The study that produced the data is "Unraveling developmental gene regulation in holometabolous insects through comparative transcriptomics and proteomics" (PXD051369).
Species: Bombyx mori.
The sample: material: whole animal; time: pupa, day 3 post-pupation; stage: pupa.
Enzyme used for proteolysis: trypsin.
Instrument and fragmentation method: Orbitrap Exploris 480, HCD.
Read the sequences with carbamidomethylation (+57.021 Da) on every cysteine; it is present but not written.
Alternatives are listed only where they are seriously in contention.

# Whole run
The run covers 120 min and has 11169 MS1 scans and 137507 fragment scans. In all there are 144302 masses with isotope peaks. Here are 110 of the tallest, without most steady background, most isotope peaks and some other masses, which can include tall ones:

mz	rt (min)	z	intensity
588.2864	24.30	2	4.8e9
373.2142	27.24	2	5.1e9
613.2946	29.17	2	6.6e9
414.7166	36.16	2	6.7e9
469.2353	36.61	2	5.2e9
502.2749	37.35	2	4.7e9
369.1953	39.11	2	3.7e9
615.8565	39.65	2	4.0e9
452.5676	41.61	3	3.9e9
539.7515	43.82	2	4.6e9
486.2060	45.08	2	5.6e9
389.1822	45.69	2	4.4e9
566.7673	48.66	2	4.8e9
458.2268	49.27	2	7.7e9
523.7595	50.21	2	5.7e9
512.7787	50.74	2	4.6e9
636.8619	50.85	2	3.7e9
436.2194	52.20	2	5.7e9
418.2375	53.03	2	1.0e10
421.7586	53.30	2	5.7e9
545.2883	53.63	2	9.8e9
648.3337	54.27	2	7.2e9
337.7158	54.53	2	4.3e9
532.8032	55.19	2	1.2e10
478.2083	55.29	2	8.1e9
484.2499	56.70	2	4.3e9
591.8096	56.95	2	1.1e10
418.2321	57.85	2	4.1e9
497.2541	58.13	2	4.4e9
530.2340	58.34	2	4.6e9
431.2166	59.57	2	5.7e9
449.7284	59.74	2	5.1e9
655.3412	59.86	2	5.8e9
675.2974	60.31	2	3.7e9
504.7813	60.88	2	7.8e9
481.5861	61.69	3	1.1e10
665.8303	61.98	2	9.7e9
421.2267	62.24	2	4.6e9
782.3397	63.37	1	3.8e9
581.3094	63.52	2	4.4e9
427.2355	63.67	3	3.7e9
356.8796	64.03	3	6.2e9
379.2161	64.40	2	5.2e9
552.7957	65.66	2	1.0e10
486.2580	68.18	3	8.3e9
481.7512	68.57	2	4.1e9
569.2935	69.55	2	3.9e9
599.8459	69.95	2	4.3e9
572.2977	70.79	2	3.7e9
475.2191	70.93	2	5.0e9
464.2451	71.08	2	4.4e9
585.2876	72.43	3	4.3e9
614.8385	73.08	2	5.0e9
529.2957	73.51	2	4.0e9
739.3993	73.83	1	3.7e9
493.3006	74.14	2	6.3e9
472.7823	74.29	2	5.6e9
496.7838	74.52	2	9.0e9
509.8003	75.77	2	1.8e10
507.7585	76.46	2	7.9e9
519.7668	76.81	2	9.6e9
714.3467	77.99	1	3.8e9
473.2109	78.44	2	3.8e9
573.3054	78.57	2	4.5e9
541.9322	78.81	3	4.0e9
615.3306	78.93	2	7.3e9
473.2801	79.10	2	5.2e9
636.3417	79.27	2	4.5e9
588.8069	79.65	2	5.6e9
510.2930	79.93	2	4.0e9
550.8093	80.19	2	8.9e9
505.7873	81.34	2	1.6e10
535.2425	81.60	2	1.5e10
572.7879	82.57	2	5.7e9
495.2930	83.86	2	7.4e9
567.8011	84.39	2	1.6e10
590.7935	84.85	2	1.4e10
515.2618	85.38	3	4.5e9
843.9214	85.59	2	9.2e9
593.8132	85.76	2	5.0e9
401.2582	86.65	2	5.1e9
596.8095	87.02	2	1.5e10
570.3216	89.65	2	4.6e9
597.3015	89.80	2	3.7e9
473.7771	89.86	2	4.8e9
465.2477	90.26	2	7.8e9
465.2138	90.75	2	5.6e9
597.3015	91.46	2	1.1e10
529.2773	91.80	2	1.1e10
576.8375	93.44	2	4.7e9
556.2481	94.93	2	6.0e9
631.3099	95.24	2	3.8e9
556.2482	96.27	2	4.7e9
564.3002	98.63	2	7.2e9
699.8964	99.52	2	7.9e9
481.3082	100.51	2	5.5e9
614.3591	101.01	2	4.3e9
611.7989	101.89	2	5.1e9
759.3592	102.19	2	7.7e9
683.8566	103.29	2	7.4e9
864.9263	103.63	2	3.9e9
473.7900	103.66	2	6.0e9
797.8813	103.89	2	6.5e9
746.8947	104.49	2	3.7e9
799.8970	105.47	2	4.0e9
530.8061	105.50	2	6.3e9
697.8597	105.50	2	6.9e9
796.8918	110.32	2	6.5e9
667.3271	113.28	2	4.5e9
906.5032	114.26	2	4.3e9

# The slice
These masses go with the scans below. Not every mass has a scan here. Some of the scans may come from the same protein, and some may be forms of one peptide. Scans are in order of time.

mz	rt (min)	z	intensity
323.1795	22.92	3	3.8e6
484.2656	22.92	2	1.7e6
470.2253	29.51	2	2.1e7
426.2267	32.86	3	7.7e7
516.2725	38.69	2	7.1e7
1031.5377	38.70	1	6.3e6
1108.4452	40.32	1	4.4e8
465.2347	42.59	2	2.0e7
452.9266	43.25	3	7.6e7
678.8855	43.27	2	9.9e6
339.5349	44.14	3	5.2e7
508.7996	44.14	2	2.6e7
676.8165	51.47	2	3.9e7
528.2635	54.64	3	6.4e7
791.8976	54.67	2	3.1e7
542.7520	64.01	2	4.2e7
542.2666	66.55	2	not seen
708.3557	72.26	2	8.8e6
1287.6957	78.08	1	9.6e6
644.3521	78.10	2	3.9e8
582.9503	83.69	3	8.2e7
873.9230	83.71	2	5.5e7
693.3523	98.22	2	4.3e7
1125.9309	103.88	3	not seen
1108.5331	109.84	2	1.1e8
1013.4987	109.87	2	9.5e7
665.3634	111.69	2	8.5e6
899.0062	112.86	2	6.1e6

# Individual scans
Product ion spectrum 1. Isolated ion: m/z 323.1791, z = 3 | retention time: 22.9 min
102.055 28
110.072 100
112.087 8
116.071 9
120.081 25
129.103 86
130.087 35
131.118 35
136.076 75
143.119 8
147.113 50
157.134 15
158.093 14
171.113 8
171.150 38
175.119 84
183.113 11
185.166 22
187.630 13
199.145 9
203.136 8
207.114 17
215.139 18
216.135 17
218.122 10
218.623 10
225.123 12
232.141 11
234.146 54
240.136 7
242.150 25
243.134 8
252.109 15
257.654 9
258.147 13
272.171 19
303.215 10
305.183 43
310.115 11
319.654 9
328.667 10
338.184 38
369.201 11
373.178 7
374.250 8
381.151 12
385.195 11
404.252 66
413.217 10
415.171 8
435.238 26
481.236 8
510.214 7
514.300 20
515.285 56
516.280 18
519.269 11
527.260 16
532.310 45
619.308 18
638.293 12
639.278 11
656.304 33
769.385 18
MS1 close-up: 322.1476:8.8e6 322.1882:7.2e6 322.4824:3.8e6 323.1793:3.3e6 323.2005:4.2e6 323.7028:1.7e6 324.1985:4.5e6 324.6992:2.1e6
Marked peaks: imm(H) at 110.072 | y1-H2O at 129.103 | y1 at 147.113 | a2 at 171.150 | y1-NH3 at 130.087 | y5 at 656.304 | imm(E) at 102.055 | y6 at 769.385 | y3(2+) at 207.114 | y4 at 527.260 | y2-H2O at 258.147 | y5-H2O at 638.293 | int ENH at 381.151 | y6(2+) at 385.195 | y5-NH3 at 639.278 | y3 at 413.217 | y5-H2O(2+) at 319.654 | b2 at 199.145
Candidates:
* VVLENHEK, 99%
Protein: Carboxypeptidase (A0A8R2AKE9)

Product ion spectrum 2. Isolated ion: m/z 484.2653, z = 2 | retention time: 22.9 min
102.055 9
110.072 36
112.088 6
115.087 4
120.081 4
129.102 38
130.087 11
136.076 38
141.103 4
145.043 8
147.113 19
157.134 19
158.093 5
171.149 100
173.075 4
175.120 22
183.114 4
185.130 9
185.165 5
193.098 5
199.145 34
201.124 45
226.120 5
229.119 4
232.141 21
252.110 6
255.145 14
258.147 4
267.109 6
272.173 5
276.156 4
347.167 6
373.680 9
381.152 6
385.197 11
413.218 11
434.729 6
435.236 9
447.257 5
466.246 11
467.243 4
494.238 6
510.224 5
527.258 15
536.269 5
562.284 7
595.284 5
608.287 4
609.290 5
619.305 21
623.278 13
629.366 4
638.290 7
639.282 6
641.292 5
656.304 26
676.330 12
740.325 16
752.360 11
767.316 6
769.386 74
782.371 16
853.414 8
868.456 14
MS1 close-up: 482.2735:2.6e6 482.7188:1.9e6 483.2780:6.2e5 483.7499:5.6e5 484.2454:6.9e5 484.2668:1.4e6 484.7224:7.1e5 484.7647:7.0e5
The same neutral mass as scan 1, at another charge and at about the same time. Shared peaks include scan 1's b2, y1, y3, y4, y5, y6 and y6(2+).
Marked peaks: a2 at 171.149 | y6 at 769.386 | y1-H2O at 129.102 | imm(H) at 110.072 | b2 at 199.145 | y5 at 656.304 | y1 at 147.113 | y4 at 527.258 | y7 at 868.456 | y6(2+) at 385.197 | y6-NH3 at 752.360 | y1-NH3 at 130.087 | y3 at 413.218 | imm(E) at 102.055 | y5-H2O at 638.290 | int HE at 267.109 | int ENH at 381.152 | int LENH at 494.238 | int NH at 252.110 | y7(2+) at 434.729 | y2-H2O at 258.147 | y2 at 276.156
Candidates:
* VVLENHEK, 99%
Protein: Carboxypeptidase (A0A8R2AKE9)
Apparently also in the isolation window: LAYGDGKDK, charge 2, m/z 483.75; its peaks: b2 at 185.130 | y4 at 447.257 | y5 at 562.284 | y6 at 619.305 | y7 at 782.371

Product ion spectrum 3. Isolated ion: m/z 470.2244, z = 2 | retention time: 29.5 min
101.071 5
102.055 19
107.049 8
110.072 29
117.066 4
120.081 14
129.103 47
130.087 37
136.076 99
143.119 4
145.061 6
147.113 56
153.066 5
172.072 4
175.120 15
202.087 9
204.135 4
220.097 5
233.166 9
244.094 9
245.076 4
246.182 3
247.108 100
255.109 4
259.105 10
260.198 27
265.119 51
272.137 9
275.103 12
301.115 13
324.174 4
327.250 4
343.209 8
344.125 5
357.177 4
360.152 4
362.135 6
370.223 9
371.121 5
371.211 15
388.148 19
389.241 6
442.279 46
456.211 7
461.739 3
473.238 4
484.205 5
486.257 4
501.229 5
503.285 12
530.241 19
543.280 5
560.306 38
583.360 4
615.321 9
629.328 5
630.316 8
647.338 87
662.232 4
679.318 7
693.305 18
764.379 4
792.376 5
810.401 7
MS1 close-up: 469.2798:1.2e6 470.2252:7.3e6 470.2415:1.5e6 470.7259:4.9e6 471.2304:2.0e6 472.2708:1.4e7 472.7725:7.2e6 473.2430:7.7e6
Marked peaks: imm(Y) at 136.076 | y6 at 647.338 | y1 at 147.113 | a2 at 265.119 | y1-H2O at 129.103 | y5 at 560.306 | y1-NH3 at 130.087 | y2 at 260.198 | int SGNE at 388.148 | a1 at 102.055 | int GNE at 301.115 | y4 at 503.285 | b2-H2O at 275.103 | int SGN at 259.105 | int NE at 244.094 | y6-NH3 at 630.316 | y7 at 810.401 | y3 at 389.241 | b3-H2O at 362.135 | int SG at 145.061 | y6-H2O at 629.328 | y5-NH3 at 543.280 | int SG-CO at 117.066 | int GN at 172.072 | y4-NH3 at 486.257 | int NEL at 357.177 | y6(2+) at 324.174
Candidates:
* EYSGNELK, 99%
Protein: Cytosolic fatty-acid binding proteins domain-containing protein (101743740, A0A8R2AM63)

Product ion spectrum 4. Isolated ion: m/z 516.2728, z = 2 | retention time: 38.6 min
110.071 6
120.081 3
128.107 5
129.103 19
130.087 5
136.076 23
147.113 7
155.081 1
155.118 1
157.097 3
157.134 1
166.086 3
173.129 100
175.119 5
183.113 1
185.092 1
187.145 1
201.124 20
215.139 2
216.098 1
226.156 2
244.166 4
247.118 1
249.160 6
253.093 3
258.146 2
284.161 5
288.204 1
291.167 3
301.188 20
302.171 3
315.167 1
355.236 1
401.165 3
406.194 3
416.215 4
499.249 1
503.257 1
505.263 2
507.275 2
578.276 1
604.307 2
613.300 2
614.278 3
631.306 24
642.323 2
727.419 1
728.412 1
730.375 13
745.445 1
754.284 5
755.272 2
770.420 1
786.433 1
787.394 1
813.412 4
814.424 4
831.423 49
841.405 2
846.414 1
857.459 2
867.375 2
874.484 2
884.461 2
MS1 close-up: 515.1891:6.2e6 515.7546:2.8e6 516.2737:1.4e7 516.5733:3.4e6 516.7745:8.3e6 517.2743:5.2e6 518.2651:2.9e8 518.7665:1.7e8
Marked peaks: a2 at 173.129 | y8 at 831.423 | y6 at 631.306 | y3 at 301.188 | b2 at 201.124 | y1-H2O at 129.103 | y7 at 730.375 | y1 at 147.113 | b3-H2O at 284.161 | y1-NH3 at 130.087 | y4 at 416.215 | y2 at 244.166 | y8-H2O at 813.412 | b3 at 302.171 | y6-NH3 at 614.278 | y6-H2O at 613.300 | y2-H2O at 226.156 | int IT at 215.139 | y5-H2O at 499.249 | b2-H2O at 183.113 | int GP at 155.081 | int NT at 216.098 | int TVN at 315.167 | int IT-CO at 187.145
Candidates:
* SITVNTDGPK, 98%
Protein: Cytosolic fatty-acid binding proteins domain-containing protein (101743740, A0A8R2AM63)

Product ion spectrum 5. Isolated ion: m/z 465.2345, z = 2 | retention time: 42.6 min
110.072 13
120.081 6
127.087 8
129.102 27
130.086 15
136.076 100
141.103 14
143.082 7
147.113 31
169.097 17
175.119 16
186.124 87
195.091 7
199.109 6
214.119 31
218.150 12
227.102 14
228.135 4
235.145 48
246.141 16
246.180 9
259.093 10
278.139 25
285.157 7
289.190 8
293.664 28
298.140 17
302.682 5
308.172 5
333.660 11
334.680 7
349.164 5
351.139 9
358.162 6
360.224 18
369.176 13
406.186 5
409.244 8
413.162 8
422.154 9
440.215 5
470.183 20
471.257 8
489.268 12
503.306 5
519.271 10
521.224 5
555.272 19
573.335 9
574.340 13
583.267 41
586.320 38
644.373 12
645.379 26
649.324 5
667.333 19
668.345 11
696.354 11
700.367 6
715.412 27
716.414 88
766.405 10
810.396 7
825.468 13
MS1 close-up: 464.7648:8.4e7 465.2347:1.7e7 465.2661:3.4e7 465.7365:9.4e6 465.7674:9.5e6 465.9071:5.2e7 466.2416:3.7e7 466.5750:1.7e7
Marked peaks: imm(Y) at 136.076 | a2 at 235.145 | y1 at 147.113 | y1-H2O at 129.102 | y5 at 667.333 | y1-NH3 at 130.086 | y6 at 766.405 | y2 at 246.180 | int EEY at 422.154 | y3 at 409.244 | int VEE at 358.162 | b4 at 521.224 | y5-H2O at 649.324
Candidates:
* YVEEYVK, 98%
Protein: Carboxypeptidase (A0A8R2AKE9)
Apparently also in the isolation window: M[+15.9949]QHGLINPEAAAK, charge 3, m/z 465.91; its peaks: y2 at 218.150 | y3 at 289.190 | y4 at 360.224 | b3 at 413.162 | b4 at 470.183 | y5 at 489.268 | b5 at 583.267 | y6 at 586.320 | b6 at 696.354 | y7 at 700.367 | b7 at 810.396

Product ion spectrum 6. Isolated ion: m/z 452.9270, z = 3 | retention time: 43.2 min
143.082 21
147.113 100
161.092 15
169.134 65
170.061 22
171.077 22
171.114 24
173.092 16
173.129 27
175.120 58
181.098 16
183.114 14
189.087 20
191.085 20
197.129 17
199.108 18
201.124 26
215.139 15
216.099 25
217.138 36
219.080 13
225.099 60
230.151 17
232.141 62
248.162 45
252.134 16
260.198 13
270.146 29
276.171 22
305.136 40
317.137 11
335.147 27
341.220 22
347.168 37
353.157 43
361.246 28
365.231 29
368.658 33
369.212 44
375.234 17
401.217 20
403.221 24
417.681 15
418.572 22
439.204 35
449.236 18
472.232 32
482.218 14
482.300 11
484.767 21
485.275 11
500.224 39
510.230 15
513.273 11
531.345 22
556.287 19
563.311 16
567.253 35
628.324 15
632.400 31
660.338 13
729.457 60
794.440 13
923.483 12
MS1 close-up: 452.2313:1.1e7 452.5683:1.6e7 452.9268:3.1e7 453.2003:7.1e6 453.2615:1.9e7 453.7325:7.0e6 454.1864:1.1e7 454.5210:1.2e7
Marked peaks: y1 at 147.113 | y7 at 729.457 | b2 at 225.099 | y2 at 248.162 | int PTAV at 369.212 | b3 at 353.157 | b4 at 500.224 | a4 at 472.232 | y6 at 632.400 | y7(2+) at 365.231 | int PTA at 270.146 | y3 at 361.246 | b3-H2O at 335.147 | y5 at 531.345 | b8(2+) at 449.236 | y2-H2O at 230.151 | int PTA-H2O at 252.134 | b5 at 628.324 | b4-H2O at 482.218 | int PTAVL at 482.300
Candidates:
* HSQFKPTAVLTK, 99%
Protein: Cytosolic fatty-acid binding proteins domain-containing protein (101743740, A0A8R2AM63)

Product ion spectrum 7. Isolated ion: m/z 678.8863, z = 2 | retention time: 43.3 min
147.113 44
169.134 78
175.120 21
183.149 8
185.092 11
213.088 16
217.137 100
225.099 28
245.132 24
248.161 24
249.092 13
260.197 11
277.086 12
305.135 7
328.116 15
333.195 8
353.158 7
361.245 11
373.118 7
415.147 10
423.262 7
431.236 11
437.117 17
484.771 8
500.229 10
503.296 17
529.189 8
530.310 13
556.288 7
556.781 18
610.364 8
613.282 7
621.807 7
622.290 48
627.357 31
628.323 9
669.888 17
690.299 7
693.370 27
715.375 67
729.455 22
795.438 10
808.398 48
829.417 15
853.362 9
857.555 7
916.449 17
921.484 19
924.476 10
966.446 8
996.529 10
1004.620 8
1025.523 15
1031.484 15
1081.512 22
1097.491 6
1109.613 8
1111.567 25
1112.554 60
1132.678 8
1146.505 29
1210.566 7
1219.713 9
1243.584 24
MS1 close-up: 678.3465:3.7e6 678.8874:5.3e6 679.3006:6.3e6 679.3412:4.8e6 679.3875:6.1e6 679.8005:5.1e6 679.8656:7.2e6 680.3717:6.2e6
The same neutral mass as scan 6, in a different charge state and at about the same time. The peaks in common include scan 6's b2, b3, b4, b5, y1, y2, y3 and y7.
Marked peaks: y1 at 147.113 | b2 at 225.099 | y2 at 248.161 | y7 at 729.455 | prec-H2O(2+) at 669.888 | y3 at 361.245 | b4 at 500.229 | b9 at 996.529 | y11 at 1219.713 | b5 at 628.323 | b10 at 1109.613 | y11(2+) at 610.364 | y10 at 1132.678 | y9 at 1004.620 | y8 at 857.555 | b3 at 353.158
Candidates:
* HSQFKPTAVLTK, 99%
Protein: Cytosolic fatty-acid binding proteins domain-containing protein (101743740, A0A8R2AM63)
Apparently also in the isolation window: LPDDSNPDAVASR, charge 2, m/z 678.82; its peaks: y1 at 175.120 | y5 at 503.296 | y7 at 715.375 | y8 at 829.417 | y9 at 916.449 | y10 at 1031.484 | y11 at 1146.505

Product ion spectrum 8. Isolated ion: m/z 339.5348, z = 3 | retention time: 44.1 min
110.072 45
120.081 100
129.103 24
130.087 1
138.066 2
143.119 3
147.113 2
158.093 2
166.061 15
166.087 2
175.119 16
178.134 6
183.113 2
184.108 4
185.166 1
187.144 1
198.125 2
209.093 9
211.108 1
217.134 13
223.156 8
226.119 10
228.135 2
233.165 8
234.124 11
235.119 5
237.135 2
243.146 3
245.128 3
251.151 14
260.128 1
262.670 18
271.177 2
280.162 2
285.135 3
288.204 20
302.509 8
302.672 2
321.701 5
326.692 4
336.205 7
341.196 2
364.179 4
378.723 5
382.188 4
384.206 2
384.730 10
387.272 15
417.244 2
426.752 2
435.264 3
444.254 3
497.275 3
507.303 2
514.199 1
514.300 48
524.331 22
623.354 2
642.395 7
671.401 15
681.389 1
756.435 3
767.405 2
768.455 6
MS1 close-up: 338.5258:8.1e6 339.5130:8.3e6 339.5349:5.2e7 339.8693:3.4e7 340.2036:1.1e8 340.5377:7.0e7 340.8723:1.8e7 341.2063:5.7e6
Marked peaks: imm(F) at 120.081 | y4 at 514.300 | y2 at 288.204 | y1 at 175.119 | a2 at 233.165 | y5 at 642.395 | y6(2+) at 378.723 | y5(2+) at 321.701 | int NK at 243.146 | y6 at 756.435 | y4-NH3 at 497.275 | y7(2+) at 435.264 | int LN at 228.135 | y7-NH3(2+) at 426.752 | y3 at 417.244 | y2-NH3 at 271.177 | y1-NH3 at 158.093
Candidates:
* FLNKPEIR, 99%
Protein: Carboxypeptidase (A0A8R2AKE9)
Apparently also in the isolation window: LHPFHVIR, charge 3, m/z 340.20; its peaks: b2 at 251.151 | y3 at 387.272 | y4 at 524.331 | y5 at 671.401 | y6 at 768.455

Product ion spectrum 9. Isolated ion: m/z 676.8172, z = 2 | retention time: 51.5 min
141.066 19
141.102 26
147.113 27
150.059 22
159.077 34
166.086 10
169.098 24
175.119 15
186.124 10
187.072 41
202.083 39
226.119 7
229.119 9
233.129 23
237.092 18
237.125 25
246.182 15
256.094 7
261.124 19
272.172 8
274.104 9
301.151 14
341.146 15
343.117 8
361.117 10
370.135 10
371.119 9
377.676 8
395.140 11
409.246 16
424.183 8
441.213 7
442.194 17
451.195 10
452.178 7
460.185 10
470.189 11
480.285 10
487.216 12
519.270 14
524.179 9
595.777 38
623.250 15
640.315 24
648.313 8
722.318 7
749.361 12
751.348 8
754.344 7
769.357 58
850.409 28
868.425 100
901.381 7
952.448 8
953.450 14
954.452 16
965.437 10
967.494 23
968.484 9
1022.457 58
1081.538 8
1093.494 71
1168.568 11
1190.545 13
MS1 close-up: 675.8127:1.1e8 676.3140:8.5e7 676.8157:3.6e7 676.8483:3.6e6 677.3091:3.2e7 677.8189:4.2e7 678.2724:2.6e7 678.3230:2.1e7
Marked peaks: nothing assigned
Candidates: unassigned
A peptide near this m/z would explain some peaks: YPAGDTTEGWTR, charge 2, m/z 677.31; its peaks: y1 at 175.119 | b2 at 261.124 | y4 at 519.270 | y5 at 648.313 | y6 at 749.361 | y7 at 850.409 | y8 at 965.437 | y9 at 1022.457 | y10 at 1093.494 | y11 at 1190.545

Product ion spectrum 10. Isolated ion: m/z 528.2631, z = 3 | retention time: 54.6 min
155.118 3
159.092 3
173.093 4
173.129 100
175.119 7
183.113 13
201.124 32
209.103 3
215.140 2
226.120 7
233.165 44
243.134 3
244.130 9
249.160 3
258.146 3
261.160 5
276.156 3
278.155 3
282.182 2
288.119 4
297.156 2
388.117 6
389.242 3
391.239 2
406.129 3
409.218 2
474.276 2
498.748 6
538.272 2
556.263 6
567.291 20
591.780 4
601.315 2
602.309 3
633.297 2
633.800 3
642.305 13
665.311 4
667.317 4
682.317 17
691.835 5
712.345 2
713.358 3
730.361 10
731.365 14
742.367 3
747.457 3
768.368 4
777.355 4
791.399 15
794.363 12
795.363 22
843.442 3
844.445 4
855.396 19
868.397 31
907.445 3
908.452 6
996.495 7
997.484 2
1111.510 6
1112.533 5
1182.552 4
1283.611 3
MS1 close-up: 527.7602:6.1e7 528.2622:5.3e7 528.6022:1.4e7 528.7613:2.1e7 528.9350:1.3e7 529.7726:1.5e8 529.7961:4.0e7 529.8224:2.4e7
Marked peaks: a2 at 173.129 | b2 at 201.124 | y7 at 868.397 | y5 at 567.291 | y6 at 682.317 | y11(2+) at 642.305 | b2-H2O at 183.113 | int DK at 244.130 | y1 at 175.119 | y8 at 996.495 | y9(2+) at 556.263 | y9 at 1111.510 | y8(2+) at 498.748 | y12(2+) at 691.835 | y10 at 1182.552 | int TAD at 288.119 | y10(2+) at 591.780 | int TA at 173.093 | y11 at 1283.611 | y11-NH3(2+) at 633.800 | y13(2+) at 742.367 | imm(W) at 159.092 | y3 at 409.218 | b3-H2O at 282.182 | y11-H2O(2+) at 633.297
Candidates:
* VTVTADKWDGTAYR, 90%
Protein: Cytosolic fatty-acid binding proteins domain-containing protein (101743740, A0A8R2AM63)

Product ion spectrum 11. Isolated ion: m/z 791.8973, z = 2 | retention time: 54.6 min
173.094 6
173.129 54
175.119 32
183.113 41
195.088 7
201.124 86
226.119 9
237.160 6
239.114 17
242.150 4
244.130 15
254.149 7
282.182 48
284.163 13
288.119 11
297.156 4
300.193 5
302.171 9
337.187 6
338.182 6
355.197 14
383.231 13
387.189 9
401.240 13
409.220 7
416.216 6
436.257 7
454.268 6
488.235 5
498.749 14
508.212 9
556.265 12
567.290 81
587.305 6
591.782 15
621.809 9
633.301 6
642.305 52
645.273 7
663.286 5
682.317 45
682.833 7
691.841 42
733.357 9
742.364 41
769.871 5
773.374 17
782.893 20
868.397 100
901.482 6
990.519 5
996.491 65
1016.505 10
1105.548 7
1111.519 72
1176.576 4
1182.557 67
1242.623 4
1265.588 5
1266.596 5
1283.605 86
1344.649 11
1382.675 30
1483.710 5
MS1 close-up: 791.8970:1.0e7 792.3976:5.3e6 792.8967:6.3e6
Same neutral mass as scan 10, at another charge and at about the same time. Recurring here: that scan's y9, y9(2+), y10, y10(2+), y11, y11(2+), y12(2+) and y13(2+).
Marked peaks: y7 at 868.397 | b2 at 201.124 | y11 at 1283.605 | y5 at 567.290 | y9 at 1111.519 | y10 at 1182.557 | y8 at 996.491 | a2 at 173.129 | y11(2+) at 642.305 | b3-H2O at 282.182 | y6 at 682.317 | y12(2+) at 691.841 | b2-H2O at 183.113 | y13(2+) at 742.364 | y1 at 175.119 | y12 at 1382.675 | prec-H2O(2+) at 782.893 | int DK at 244.130 | y10(2+) at 591.782 | y8(2+) at 498.749 | b4 at 401.240 | b4-H2O at 383.231 | int TVT-H2O at 284.163 | y9(2+) at 556.265 | int TAD at 288.119 | b9 at 1016.505 | y13-H2O(2+) at 733.357 | int TVT at 302.171 | int VTAD at 387.189 | y3 at 409.220 | y12-H2O(2+) at 682.833 | y11-H2O(2+) at 633.301 | y2 at 338.182 | b5-H2O at 454.268 | b8 at 901.482 | b6 at 587.305 | int TADK at 416.216 | int TA at 173.094 | y11-H2O iso1 at 1266.596 | b3 at 300.193 | y13 at 1483.710 | y11-H2O at 1265.588
Candidates:
* VTVTADKWDGTAYR, 99%
Protein: Cytosolic fatty-acid binding proteins domain-containing protein (101743740, A0A8R2AM63)

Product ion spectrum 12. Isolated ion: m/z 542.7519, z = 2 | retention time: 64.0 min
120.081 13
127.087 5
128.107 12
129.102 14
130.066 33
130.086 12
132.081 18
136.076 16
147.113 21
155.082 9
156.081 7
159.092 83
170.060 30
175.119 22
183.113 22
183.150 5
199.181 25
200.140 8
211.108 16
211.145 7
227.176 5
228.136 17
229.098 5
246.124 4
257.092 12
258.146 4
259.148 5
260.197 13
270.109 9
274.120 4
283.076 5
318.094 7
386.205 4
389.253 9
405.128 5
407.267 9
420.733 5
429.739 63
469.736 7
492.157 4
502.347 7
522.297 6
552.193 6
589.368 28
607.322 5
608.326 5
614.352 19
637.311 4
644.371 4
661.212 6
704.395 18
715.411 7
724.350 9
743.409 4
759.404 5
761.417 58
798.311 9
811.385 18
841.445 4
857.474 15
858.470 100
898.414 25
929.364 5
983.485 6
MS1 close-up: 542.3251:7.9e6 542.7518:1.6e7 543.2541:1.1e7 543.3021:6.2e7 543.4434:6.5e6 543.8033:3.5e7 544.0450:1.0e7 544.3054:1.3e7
Marked peaks: imm(W) at 159.092 | y8 at 898.414 | y1 at 147.113 | y7 at 811.385 | y1-H2O at 129.102 | imm(F) at 120.081 | y2 at 260.197 | y1-NH3 at 130.086 | y6 at 724.350 | y3 at 407.267 | int SDD at 318.094 | y4 at 522.297 | int SSDD at 405.128 | y5 at 637.311 | a2 at 246.124 | b2 at 274.120
Candidates:
* WSSSDDFIK, 99%
Protein: Carboxypeptidase (A0A8R2AKE9)
Apparently also in the isolation window: LNPGDSLTLR, charge 2, m/z 543.30; its peaks: y1 at 175.119 | b2 at 228.136 | y3 at 389.253 | y5 at 589.368 | y6 at 704.395 | y7 at 761.417 | y8 at 858.470

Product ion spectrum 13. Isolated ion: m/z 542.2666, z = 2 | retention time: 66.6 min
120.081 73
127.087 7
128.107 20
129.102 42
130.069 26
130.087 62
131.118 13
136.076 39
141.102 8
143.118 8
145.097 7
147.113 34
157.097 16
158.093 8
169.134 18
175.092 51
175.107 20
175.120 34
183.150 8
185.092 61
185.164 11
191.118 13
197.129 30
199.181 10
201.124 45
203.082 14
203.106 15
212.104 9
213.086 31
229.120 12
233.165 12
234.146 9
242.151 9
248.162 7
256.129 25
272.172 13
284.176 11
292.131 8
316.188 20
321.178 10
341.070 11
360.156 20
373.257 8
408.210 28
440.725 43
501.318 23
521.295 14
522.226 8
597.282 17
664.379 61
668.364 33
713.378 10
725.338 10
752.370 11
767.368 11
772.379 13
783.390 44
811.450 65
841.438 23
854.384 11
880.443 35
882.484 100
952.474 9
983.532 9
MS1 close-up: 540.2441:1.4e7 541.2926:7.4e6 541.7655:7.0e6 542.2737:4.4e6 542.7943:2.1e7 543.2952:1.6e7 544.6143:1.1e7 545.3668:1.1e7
Marked peaks: imm(F) at 120.081 | y1-NH3 at 130.087 | a2 at 175.092 | y7 at 783.390 | y8(2+) at 440.725 | y1-H2O at 129.102 | y8 at 880.443 | y1 at 147.113 | y6 at 668.364 | y4 at 408.210 | int PDF at 360.156 | y5 at 521.295 | y3 at 321.178 | y2 at 234.146
Candidates:
* MAPDFLSSSK via the M+1 peak, 99%
Protein: Carboxypeptidase (A0A8R2AKE9)

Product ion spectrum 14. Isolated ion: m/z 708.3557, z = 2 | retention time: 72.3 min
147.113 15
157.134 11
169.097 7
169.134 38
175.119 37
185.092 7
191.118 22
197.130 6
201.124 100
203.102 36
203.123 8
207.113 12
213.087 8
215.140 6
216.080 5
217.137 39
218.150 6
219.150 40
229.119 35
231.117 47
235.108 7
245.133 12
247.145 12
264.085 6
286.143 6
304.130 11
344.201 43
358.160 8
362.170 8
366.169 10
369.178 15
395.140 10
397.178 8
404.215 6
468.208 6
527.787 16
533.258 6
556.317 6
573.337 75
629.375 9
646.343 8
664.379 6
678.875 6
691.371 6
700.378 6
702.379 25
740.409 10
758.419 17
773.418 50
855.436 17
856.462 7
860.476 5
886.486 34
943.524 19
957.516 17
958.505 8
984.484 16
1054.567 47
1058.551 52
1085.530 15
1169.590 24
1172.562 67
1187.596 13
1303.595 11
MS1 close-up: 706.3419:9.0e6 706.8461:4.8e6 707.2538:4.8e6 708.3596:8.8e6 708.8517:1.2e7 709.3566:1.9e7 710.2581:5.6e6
Marked peaks: a2 at 201.124 | y1 at 175.119 | b2 at 229.119 | y10-H2O at 1169.590 | b9 at 984.484 | y10 at 1187.596 | b7 at 740.409 | b3 at 286.143
Candidates:
* LDGRNLAEDWAR, 30%
Protein: alkaline phosphatase (A0A8R2C9I7), if the peptide is right
Apparently also in the isolation window: FVDPAQENLINR, charge 2, m/z 708.37; its peaks: b2 at 247.145 | b3 at 362.170 | y5 at 629.375 | y6 at 758.419 | y8 at 957.516 | y9 at 1054.567

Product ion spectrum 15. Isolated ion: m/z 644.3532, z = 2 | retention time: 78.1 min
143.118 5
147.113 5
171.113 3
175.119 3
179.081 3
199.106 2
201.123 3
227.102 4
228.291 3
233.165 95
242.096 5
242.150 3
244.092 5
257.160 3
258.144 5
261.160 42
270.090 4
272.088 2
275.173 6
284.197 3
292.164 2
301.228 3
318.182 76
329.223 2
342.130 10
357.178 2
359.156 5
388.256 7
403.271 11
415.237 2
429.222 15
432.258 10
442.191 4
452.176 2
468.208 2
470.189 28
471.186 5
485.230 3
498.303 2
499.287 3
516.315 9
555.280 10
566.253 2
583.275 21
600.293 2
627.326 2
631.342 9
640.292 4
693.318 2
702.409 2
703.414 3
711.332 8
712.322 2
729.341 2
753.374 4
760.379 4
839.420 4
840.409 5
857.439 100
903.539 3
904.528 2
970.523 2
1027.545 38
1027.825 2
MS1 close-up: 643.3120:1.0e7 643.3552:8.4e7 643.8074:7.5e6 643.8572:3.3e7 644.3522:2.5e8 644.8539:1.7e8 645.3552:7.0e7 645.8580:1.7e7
Marked peaks: y7 at 857.439 | a2 at 233.165 | b3 at 318.182 | b2 at 261.160 | y9 at 1027.545 | int PEDQ at 470.189 | int PEDQI at 583.275 | y7(2+) at 429.222 | int PED at 342.130 | y5 at 631.342 | y4 at 516.315 | int PEDQIQ at 711.332 | y3 at 388.256 | y2 at 275.173 | int IG-CO at 143.118 | int DQ at 244.092 | y7-NH3 at 840.409 | y2-NH3 at 258.144 | y1 at 147.113 | int PE at 227.102 | y6 at 760.379 | y7-H2O at 839.420 | y2-H2O at 257.160 | int IG at 171.113 | int IGL at 284.197 | int QI at 242.150 | y4-NH3 at 499.287 | y8 at 970.523 | y4-H2O at 498.303 | int DQI at 357.178 | int PE-CO at 199.106
Candidates:
* FIGLPEDQIQK, 99%
Protein: Cytosolic fatty-acid binding proteins domain-containing protein (101743740, A0A8R2AM63)

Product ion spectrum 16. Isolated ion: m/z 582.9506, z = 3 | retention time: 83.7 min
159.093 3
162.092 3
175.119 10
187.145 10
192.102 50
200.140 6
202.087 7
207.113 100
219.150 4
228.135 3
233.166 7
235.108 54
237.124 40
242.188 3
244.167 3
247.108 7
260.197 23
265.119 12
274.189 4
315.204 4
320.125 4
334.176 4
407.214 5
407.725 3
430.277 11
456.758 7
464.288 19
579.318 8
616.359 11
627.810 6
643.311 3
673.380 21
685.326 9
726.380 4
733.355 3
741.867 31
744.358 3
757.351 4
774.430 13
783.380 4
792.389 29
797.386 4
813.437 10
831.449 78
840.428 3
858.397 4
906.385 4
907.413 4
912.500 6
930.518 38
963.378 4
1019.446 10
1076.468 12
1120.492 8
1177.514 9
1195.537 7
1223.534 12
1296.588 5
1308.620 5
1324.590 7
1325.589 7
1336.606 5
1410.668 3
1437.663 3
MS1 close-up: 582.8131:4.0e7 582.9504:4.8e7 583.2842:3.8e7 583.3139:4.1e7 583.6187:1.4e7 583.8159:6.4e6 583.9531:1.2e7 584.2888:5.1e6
Marked peaks: a2 at 237.124 | y12(2+) at 741.867 | y13(2+) at 792.389 | y2 at 260.197 | y4 at 464.288 | b2 at 265.119 | y11(2+) at 685.326 | y5 at 579.318 | b2-H2O at 247.108 | y10(2+) at 627.810 | int FDG at 320.125 | y6 at 726.380 | b7 at 907.413 | y13-H2O(2+) at 783.380 | y2-H2O at 242.188 | y7 at 840.428 | y12-NH3(2+) at 733.355
Candidates:
* YTLDREENFDGFLK, 99%
Protein: Cytosolic fatty-acid binding proteins domain-containing protein (101743740, A0A8R2AM63)
Apparently also in the isolation window: SFVGTGWGVVR, charge 2, m/z 582.81; its peaks: y1 at 175.119 | b2 at 235.108 | y2 at 274.189 | b3 at 334.176 | y4 at 430.277 | y5 at 616.359 | y6 at 673.380 | y7 at 774.430 | y8 at 831.449 | y9 at 930.518

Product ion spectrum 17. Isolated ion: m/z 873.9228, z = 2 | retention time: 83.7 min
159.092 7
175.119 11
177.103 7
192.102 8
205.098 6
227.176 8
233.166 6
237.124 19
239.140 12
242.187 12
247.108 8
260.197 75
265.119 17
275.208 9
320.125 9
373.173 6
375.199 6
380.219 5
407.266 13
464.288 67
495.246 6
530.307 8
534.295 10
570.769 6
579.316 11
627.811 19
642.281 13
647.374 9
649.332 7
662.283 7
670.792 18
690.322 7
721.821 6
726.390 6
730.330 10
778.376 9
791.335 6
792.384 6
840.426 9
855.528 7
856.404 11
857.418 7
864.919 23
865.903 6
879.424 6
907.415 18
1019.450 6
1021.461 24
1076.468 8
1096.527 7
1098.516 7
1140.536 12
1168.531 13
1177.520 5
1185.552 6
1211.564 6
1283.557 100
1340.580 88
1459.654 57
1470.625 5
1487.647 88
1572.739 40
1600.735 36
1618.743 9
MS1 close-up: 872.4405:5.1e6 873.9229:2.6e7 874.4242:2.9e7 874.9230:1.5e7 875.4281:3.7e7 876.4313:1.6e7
Same neutral mass as scan 16, at another charge and at about the same time. Shared peaks include that scan's b7, y2, y4, y5, y6, y7, y10(2+) and y13(2+).
Marked peaks: b10 at 1283.557 | b11 at 1340.580 | b12 at 1487.647 | y2 at 260.197 | y4 at 464.288 | a12 at 1459.654 | a13 at 1572.739 | b13 at 1600.735 | b8 at 1021.461 | prec-H2O(2+) at 864.919 | a2 at 237.124 | y10(2+) at 627.811 | b7 at 907.415 | b11(2+) at 670.792 | b2 at 265.119 | y3 at 407.266 | b9 at 1168.531 | b10(2+) at 642.281 | a9 at 1140.536 | y2-H2O at 242.187 | y5 at 579.316 | int FDG at 320.125 | b6 at 778.376 | y7 at 840.426 | b2-H2O at 247.108 | b11-NH3(2+) at 662.283 | int GF-CO at 177.103 | y9 at 1098.516 | b5 at 649.332 | int GF at 205.098 | y6 at 726.390 | a7 at 879.424 | y13(2+) at 792.384 | b12-NH3 at 1470.625
Candidates:
* YTLDREENFDGFLK, 99%
Protein: Cytosolic fatty-acid binding proteins domain-containing protein (101743740, A0A8R2AM63)

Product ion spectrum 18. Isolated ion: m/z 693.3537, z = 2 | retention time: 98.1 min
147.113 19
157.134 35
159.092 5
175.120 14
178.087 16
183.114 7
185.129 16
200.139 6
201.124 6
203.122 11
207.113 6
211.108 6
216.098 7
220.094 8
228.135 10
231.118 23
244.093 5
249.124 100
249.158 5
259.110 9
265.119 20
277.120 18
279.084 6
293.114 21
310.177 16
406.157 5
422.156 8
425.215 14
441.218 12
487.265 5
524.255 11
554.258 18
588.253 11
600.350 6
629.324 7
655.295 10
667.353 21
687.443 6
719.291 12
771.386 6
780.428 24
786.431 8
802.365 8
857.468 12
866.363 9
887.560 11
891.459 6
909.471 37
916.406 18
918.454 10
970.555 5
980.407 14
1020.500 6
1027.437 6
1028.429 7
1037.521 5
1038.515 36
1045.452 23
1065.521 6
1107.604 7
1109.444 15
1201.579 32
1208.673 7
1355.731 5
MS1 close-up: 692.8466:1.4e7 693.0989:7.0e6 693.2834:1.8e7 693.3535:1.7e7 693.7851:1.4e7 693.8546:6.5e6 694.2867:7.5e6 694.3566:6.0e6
Marked peaks: y7 at 909.471 | y8 at 1038.515 | a2 at 157.134 | y9 at 1201.579 | y6 at 780.428 | y4 at 554.258 | b2 at 185.129 | y1 at 175.120 | y3 at 425.215 | int YEE at 422.156 | y8-H2O at 1020.500 | y7-H2O at 891.459
Candidates:
* ALYEELLESYR, 99%
Protein: Carboxypeptidase (A0A8R2AKE9)

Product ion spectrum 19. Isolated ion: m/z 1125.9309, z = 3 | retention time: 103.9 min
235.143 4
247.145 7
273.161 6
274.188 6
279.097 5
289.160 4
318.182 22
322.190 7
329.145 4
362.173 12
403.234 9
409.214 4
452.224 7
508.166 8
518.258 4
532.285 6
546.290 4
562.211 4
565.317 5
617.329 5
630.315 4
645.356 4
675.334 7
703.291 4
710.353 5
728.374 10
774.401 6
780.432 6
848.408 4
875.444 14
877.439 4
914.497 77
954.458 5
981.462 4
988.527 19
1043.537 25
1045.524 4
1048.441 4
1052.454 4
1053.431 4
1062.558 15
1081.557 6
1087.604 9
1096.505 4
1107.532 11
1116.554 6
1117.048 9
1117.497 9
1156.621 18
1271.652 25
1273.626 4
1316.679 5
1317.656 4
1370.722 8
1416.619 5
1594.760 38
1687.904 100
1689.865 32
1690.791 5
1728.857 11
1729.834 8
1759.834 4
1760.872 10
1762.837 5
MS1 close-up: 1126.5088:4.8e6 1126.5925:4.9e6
Marked peaks: nothing assigned
Candidates: no peptide assigned

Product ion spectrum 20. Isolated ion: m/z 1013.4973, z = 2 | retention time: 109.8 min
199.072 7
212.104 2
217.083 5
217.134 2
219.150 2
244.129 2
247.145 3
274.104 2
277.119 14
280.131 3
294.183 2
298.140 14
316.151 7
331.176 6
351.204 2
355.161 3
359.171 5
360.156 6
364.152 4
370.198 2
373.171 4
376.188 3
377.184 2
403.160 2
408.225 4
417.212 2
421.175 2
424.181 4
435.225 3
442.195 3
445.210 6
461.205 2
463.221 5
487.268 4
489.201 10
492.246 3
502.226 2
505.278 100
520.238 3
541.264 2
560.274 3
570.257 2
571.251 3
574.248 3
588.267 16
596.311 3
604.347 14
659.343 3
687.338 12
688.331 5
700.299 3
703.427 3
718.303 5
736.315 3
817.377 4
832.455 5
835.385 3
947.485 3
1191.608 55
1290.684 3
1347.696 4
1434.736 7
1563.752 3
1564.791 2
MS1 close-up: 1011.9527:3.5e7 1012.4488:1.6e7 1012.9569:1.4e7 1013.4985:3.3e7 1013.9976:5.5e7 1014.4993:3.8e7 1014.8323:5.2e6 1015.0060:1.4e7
Marked peaks: y5 at 505.278 | y11 at 1191.608 | int PFDEV at 588.267 | int FE at 277.119 | y6 at 604.347 | b3-H2O at 298.140 | int PFDEVV at 687.338 | int PFDE at 489.201 | b3 at 316.151 | b2-H2O at 199.072 | y14 at 1434.736 | int PFD at 360.156 | b4-H2O at 445.210 | b2 at 217.083 | b4 at 463.221 | b7-H2O at 718.303 | int PGGF at 359.171 | y8 at 832.455 | y13 at 1347.696 | int FES at 364.152 | int ESGV at 373.171 | y4 at 408.225 | b8-H2O at 817.377 | b5-H2O at 574.248 | y9 at 947.485 | b7 at 736.315 | y12 at 1290.684 | y11(2+) at 596.311 | a4 at 435.225 | b8 at 835.385 | int VF at 247.145 | int VFE at 376.188 | int PGG at 212.104 | int VF-CO at 219.150 | y3 at 351.204 | y2 at 294.183 | int SGV at 244.129 | int ESG at 274.104 | int FESG at 421.175
Candidates:
* ESVFESGVPFDEVVPGGFK, 99%
Protein: Cytosolic fatty-acid binding proteins domain-containing protein (101743740, A0A8R2AM63)

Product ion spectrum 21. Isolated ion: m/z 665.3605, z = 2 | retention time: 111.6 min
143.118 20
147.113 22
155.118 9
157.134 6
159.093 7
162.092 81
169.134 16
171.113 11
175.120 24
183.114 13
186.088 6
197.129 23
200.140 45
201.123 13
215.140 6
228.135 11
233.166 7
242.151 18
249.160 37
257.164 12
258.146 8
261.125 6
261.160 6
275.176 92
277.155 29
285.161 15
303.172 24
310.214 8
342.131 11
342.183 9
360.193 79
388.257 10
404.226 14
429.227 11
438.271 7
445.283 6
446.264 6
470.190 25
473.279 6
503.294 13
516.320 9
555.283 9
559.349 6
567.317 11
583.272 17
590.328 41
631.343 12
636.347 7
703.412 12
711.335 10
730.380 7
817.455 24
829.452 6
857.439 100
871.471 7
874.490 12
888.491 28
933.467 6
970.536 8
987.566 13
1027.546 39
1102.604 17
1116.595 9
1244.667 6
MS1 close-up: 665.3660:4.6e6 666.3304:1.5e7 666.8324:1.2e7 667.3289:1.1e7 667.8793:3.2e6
Compared with scan 15, this peptide measures about 42.01 Da heavier. Shared peaks include that scan's y1, y2, y3, y4, y5, y7, y7(2+) and y9. Moved by the same mass: that scan's b2 to 303.172, b3 to 360.193.
Marked peaks: y7 at 857.439 | y2 at 275.176 | a1 at 162.092 | b3 at 360.193 | y9 at 1027.546 | int PEDQ at 470.190 | b2 at 303.172 | y1 at 147.113 | int IG-CO at 143.118 | int QI at 242.151 | int PEDQI at 583.272 | b2-H2O at 285.161 | y2-H2O at 257.164 | y5 at 631.343 | int IG at 171.113 | y7(2+) at 429.227 | int PED at 342.131 | int PEDQIQ at 711.335 | y3 at 388.257 | b3-H2O at 342.183 | y4 at 516.320 | y2-NH3 at 258.146 | a4 at 445.283 | b4 at 473.279
Candidates:
* [+42.0106]-FIGLPEDQIQK, 70%
Protein: Cytosolic fatty-acid binding proteins domain-containing protein (101743740, A0A8R2AM63), if the peptide is right

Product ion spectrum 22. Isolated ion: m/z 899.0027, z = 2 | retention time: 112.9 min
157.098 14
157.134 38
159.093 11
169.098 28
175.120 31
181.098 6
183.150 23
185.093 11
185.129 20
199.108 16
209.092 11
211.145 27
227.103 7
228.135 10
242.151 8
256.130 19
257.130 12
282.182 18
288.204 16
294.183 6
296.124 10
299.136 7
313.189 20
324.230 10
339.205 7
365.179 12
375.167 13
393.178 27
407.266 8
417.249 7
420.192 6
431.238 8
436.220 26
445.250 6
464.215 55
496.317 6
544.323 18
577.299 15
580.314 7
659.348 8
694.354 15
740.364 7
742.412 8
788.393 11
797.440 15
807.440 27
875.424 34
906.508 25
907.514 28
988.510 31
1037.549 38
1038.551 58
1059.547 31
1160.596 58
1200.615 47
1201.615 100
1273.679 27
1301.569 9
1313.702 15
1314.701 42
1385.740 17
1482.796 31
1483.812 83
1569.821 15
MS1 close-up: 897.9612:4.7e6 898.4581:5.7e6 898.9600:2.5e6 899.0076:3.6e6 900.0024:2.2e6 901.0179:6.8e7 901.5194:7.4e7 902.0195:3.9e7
Marked peaks: y14 at 1483.812 | y11 at 1160.596 | a2 at 157.134 | y8 at 875.424 | y10 at 1059.547 | y9 at 988.510 | y1 at 175.120 | y12 at 1273.679 | b3 at 313.189 | b2 at 185.129 | y5 at 544.323 | y15-H2O(2+) at 797.440 | y7 at 788.393 | int PLL at 324.230 | y6 at 659.348 | y14(2+) at 742.412 | y4 at 431.238 | int IQP at 339.205 | int PLLTA at 496.317
Candidates:
* AIQPLLTALSEDIAANR via the M+1 peak, 99%
Protein: Carboxypeptidase (A0A8R2AKE9)

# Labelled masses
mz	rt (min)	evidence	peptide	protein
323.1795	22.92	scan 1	VVLENHEK	Carboxypeptidase (A0A8R2AKE9)
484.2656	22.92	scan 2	VVLENHEK	Carboxypeptidase (A0A8R2AKE9)
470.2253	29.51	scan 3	EYSGNELK	Cytosolic fatty-acid binding proteins domain-containing protein (A0A8R2AM63)
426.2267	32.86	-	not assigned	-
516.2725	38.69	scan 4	SITVNTDGPK	Cytosolic fatty-acid binding proteins domain-containing protein (A0A8R2AM63)
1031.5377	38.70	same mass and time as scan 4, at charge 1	SITVNTDGPK	Cytosolic fatty-acid binding proteins domain-containing protein (A0A8R2AM63)
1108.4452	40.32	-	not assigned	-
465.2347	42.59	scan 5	YVEEYVK	Carboxypeptidase (A0A8R2AKE9)
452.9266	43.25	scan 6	HSQFKPTAVLTK	Cytosolic fatty-acid binding proteins domain-containing protein (A0A8R2AM63)
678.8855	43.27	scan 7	HSQFKPTAVLTK	Cytosolic fatty-acid binding proteins domain-containing protein (A0A8R2AM63)
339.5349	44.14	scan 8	FLNKPEIR	Carboxypeptidase (A0A8R2AKE9)
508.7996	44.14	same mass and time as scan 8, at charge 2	FLNKPEIR	Carboxypeptidase (A0A8R2AKE9)
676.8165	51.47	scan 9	not assigned	-
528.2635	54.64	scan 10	VTVTADKWDGTAYR	Cytosolic fatty-acid binding proteins domain-containing protein (A0A8R2AM63)
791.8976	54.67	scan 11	VTVTADKWDGTAYR	Cytosolic fatty-acid binding proteins domain-containing protein (A0A8R2AM63)
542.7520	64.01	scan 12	WSSSDDFIK	Carboxypeptidase (A0A8R2AKE9)
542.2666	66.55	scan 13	MAPDFLSSSK via the M+1 peak	Carboxypeptidase (A0A8R2AKE9)
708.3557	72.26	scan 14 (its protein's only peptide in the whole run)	LDGRNLAEDWAR (only a guess)	alkaline phosphatase (A0A8R2C9I7), if the peptide is right (rests on one peptide)
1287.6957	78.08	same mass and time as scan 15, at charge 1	FIGLPEDQIQK	Cytosolic fatty-acid binding proteins domain-containing protein (A0A8R2AM63)
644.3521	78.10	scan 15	FIGLPEDQIQK	Cytosolic fatty-acid binding proteins domain-containing protein (A0A8R2AM63)
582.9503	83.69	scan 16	YTLDREENFDGFLK	Cytosolic fatty-acid binding proteins domain-containing protein (A0A8R2AM63)
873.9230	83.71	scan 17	YTLDREENFDGFLK	Cytosolic fatty-acid binding proteins domain-containing protein (A0A8R2AM63)
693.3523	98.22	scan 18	ALYEELLESYR	Carboxypeptidase (A0A8R2AKE9)
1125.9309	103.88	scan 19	not assigned	-
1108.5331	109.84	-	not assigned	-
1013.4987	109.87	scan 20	ESVFESGVPFDEVVPGGFK	Cytosolic fatty-acid binding proteins domain-containing protein (A0A8R2AM63)
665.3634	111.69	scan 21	[+42.0106]-FIGLPEDQIQK (uncertain)	Cytosolic fatty-acid binding proteins domain-containing protein (A0A8R2AM63), if the peptide is right
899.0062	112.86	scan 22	AIQPLLTALSEDIAANR via the M+1 peak	Carboxypeptidase (A0A8R2AKE9)

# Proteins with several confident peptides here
- Scans 1, 2, 5, 8, 12, 13, 18 and 22: 7 peptides of Carboxypeptidase (A0A8R2AKE9). These scans cover residues 287-303, 335-350, 371-391, 417-425 and 492-498 of its 505 residues.
- Scans 3, 4, 6, 7, 10, 11, 15, 16, 17 and 20: 7 peptides of Cytosolic fatty-acid binding proteins domain-containing protein (101743740, A0A8R2AM63). These scans cover residues 8-44, 51-79 and 107-128 of its 132 residues. Scan 21 may belong here too.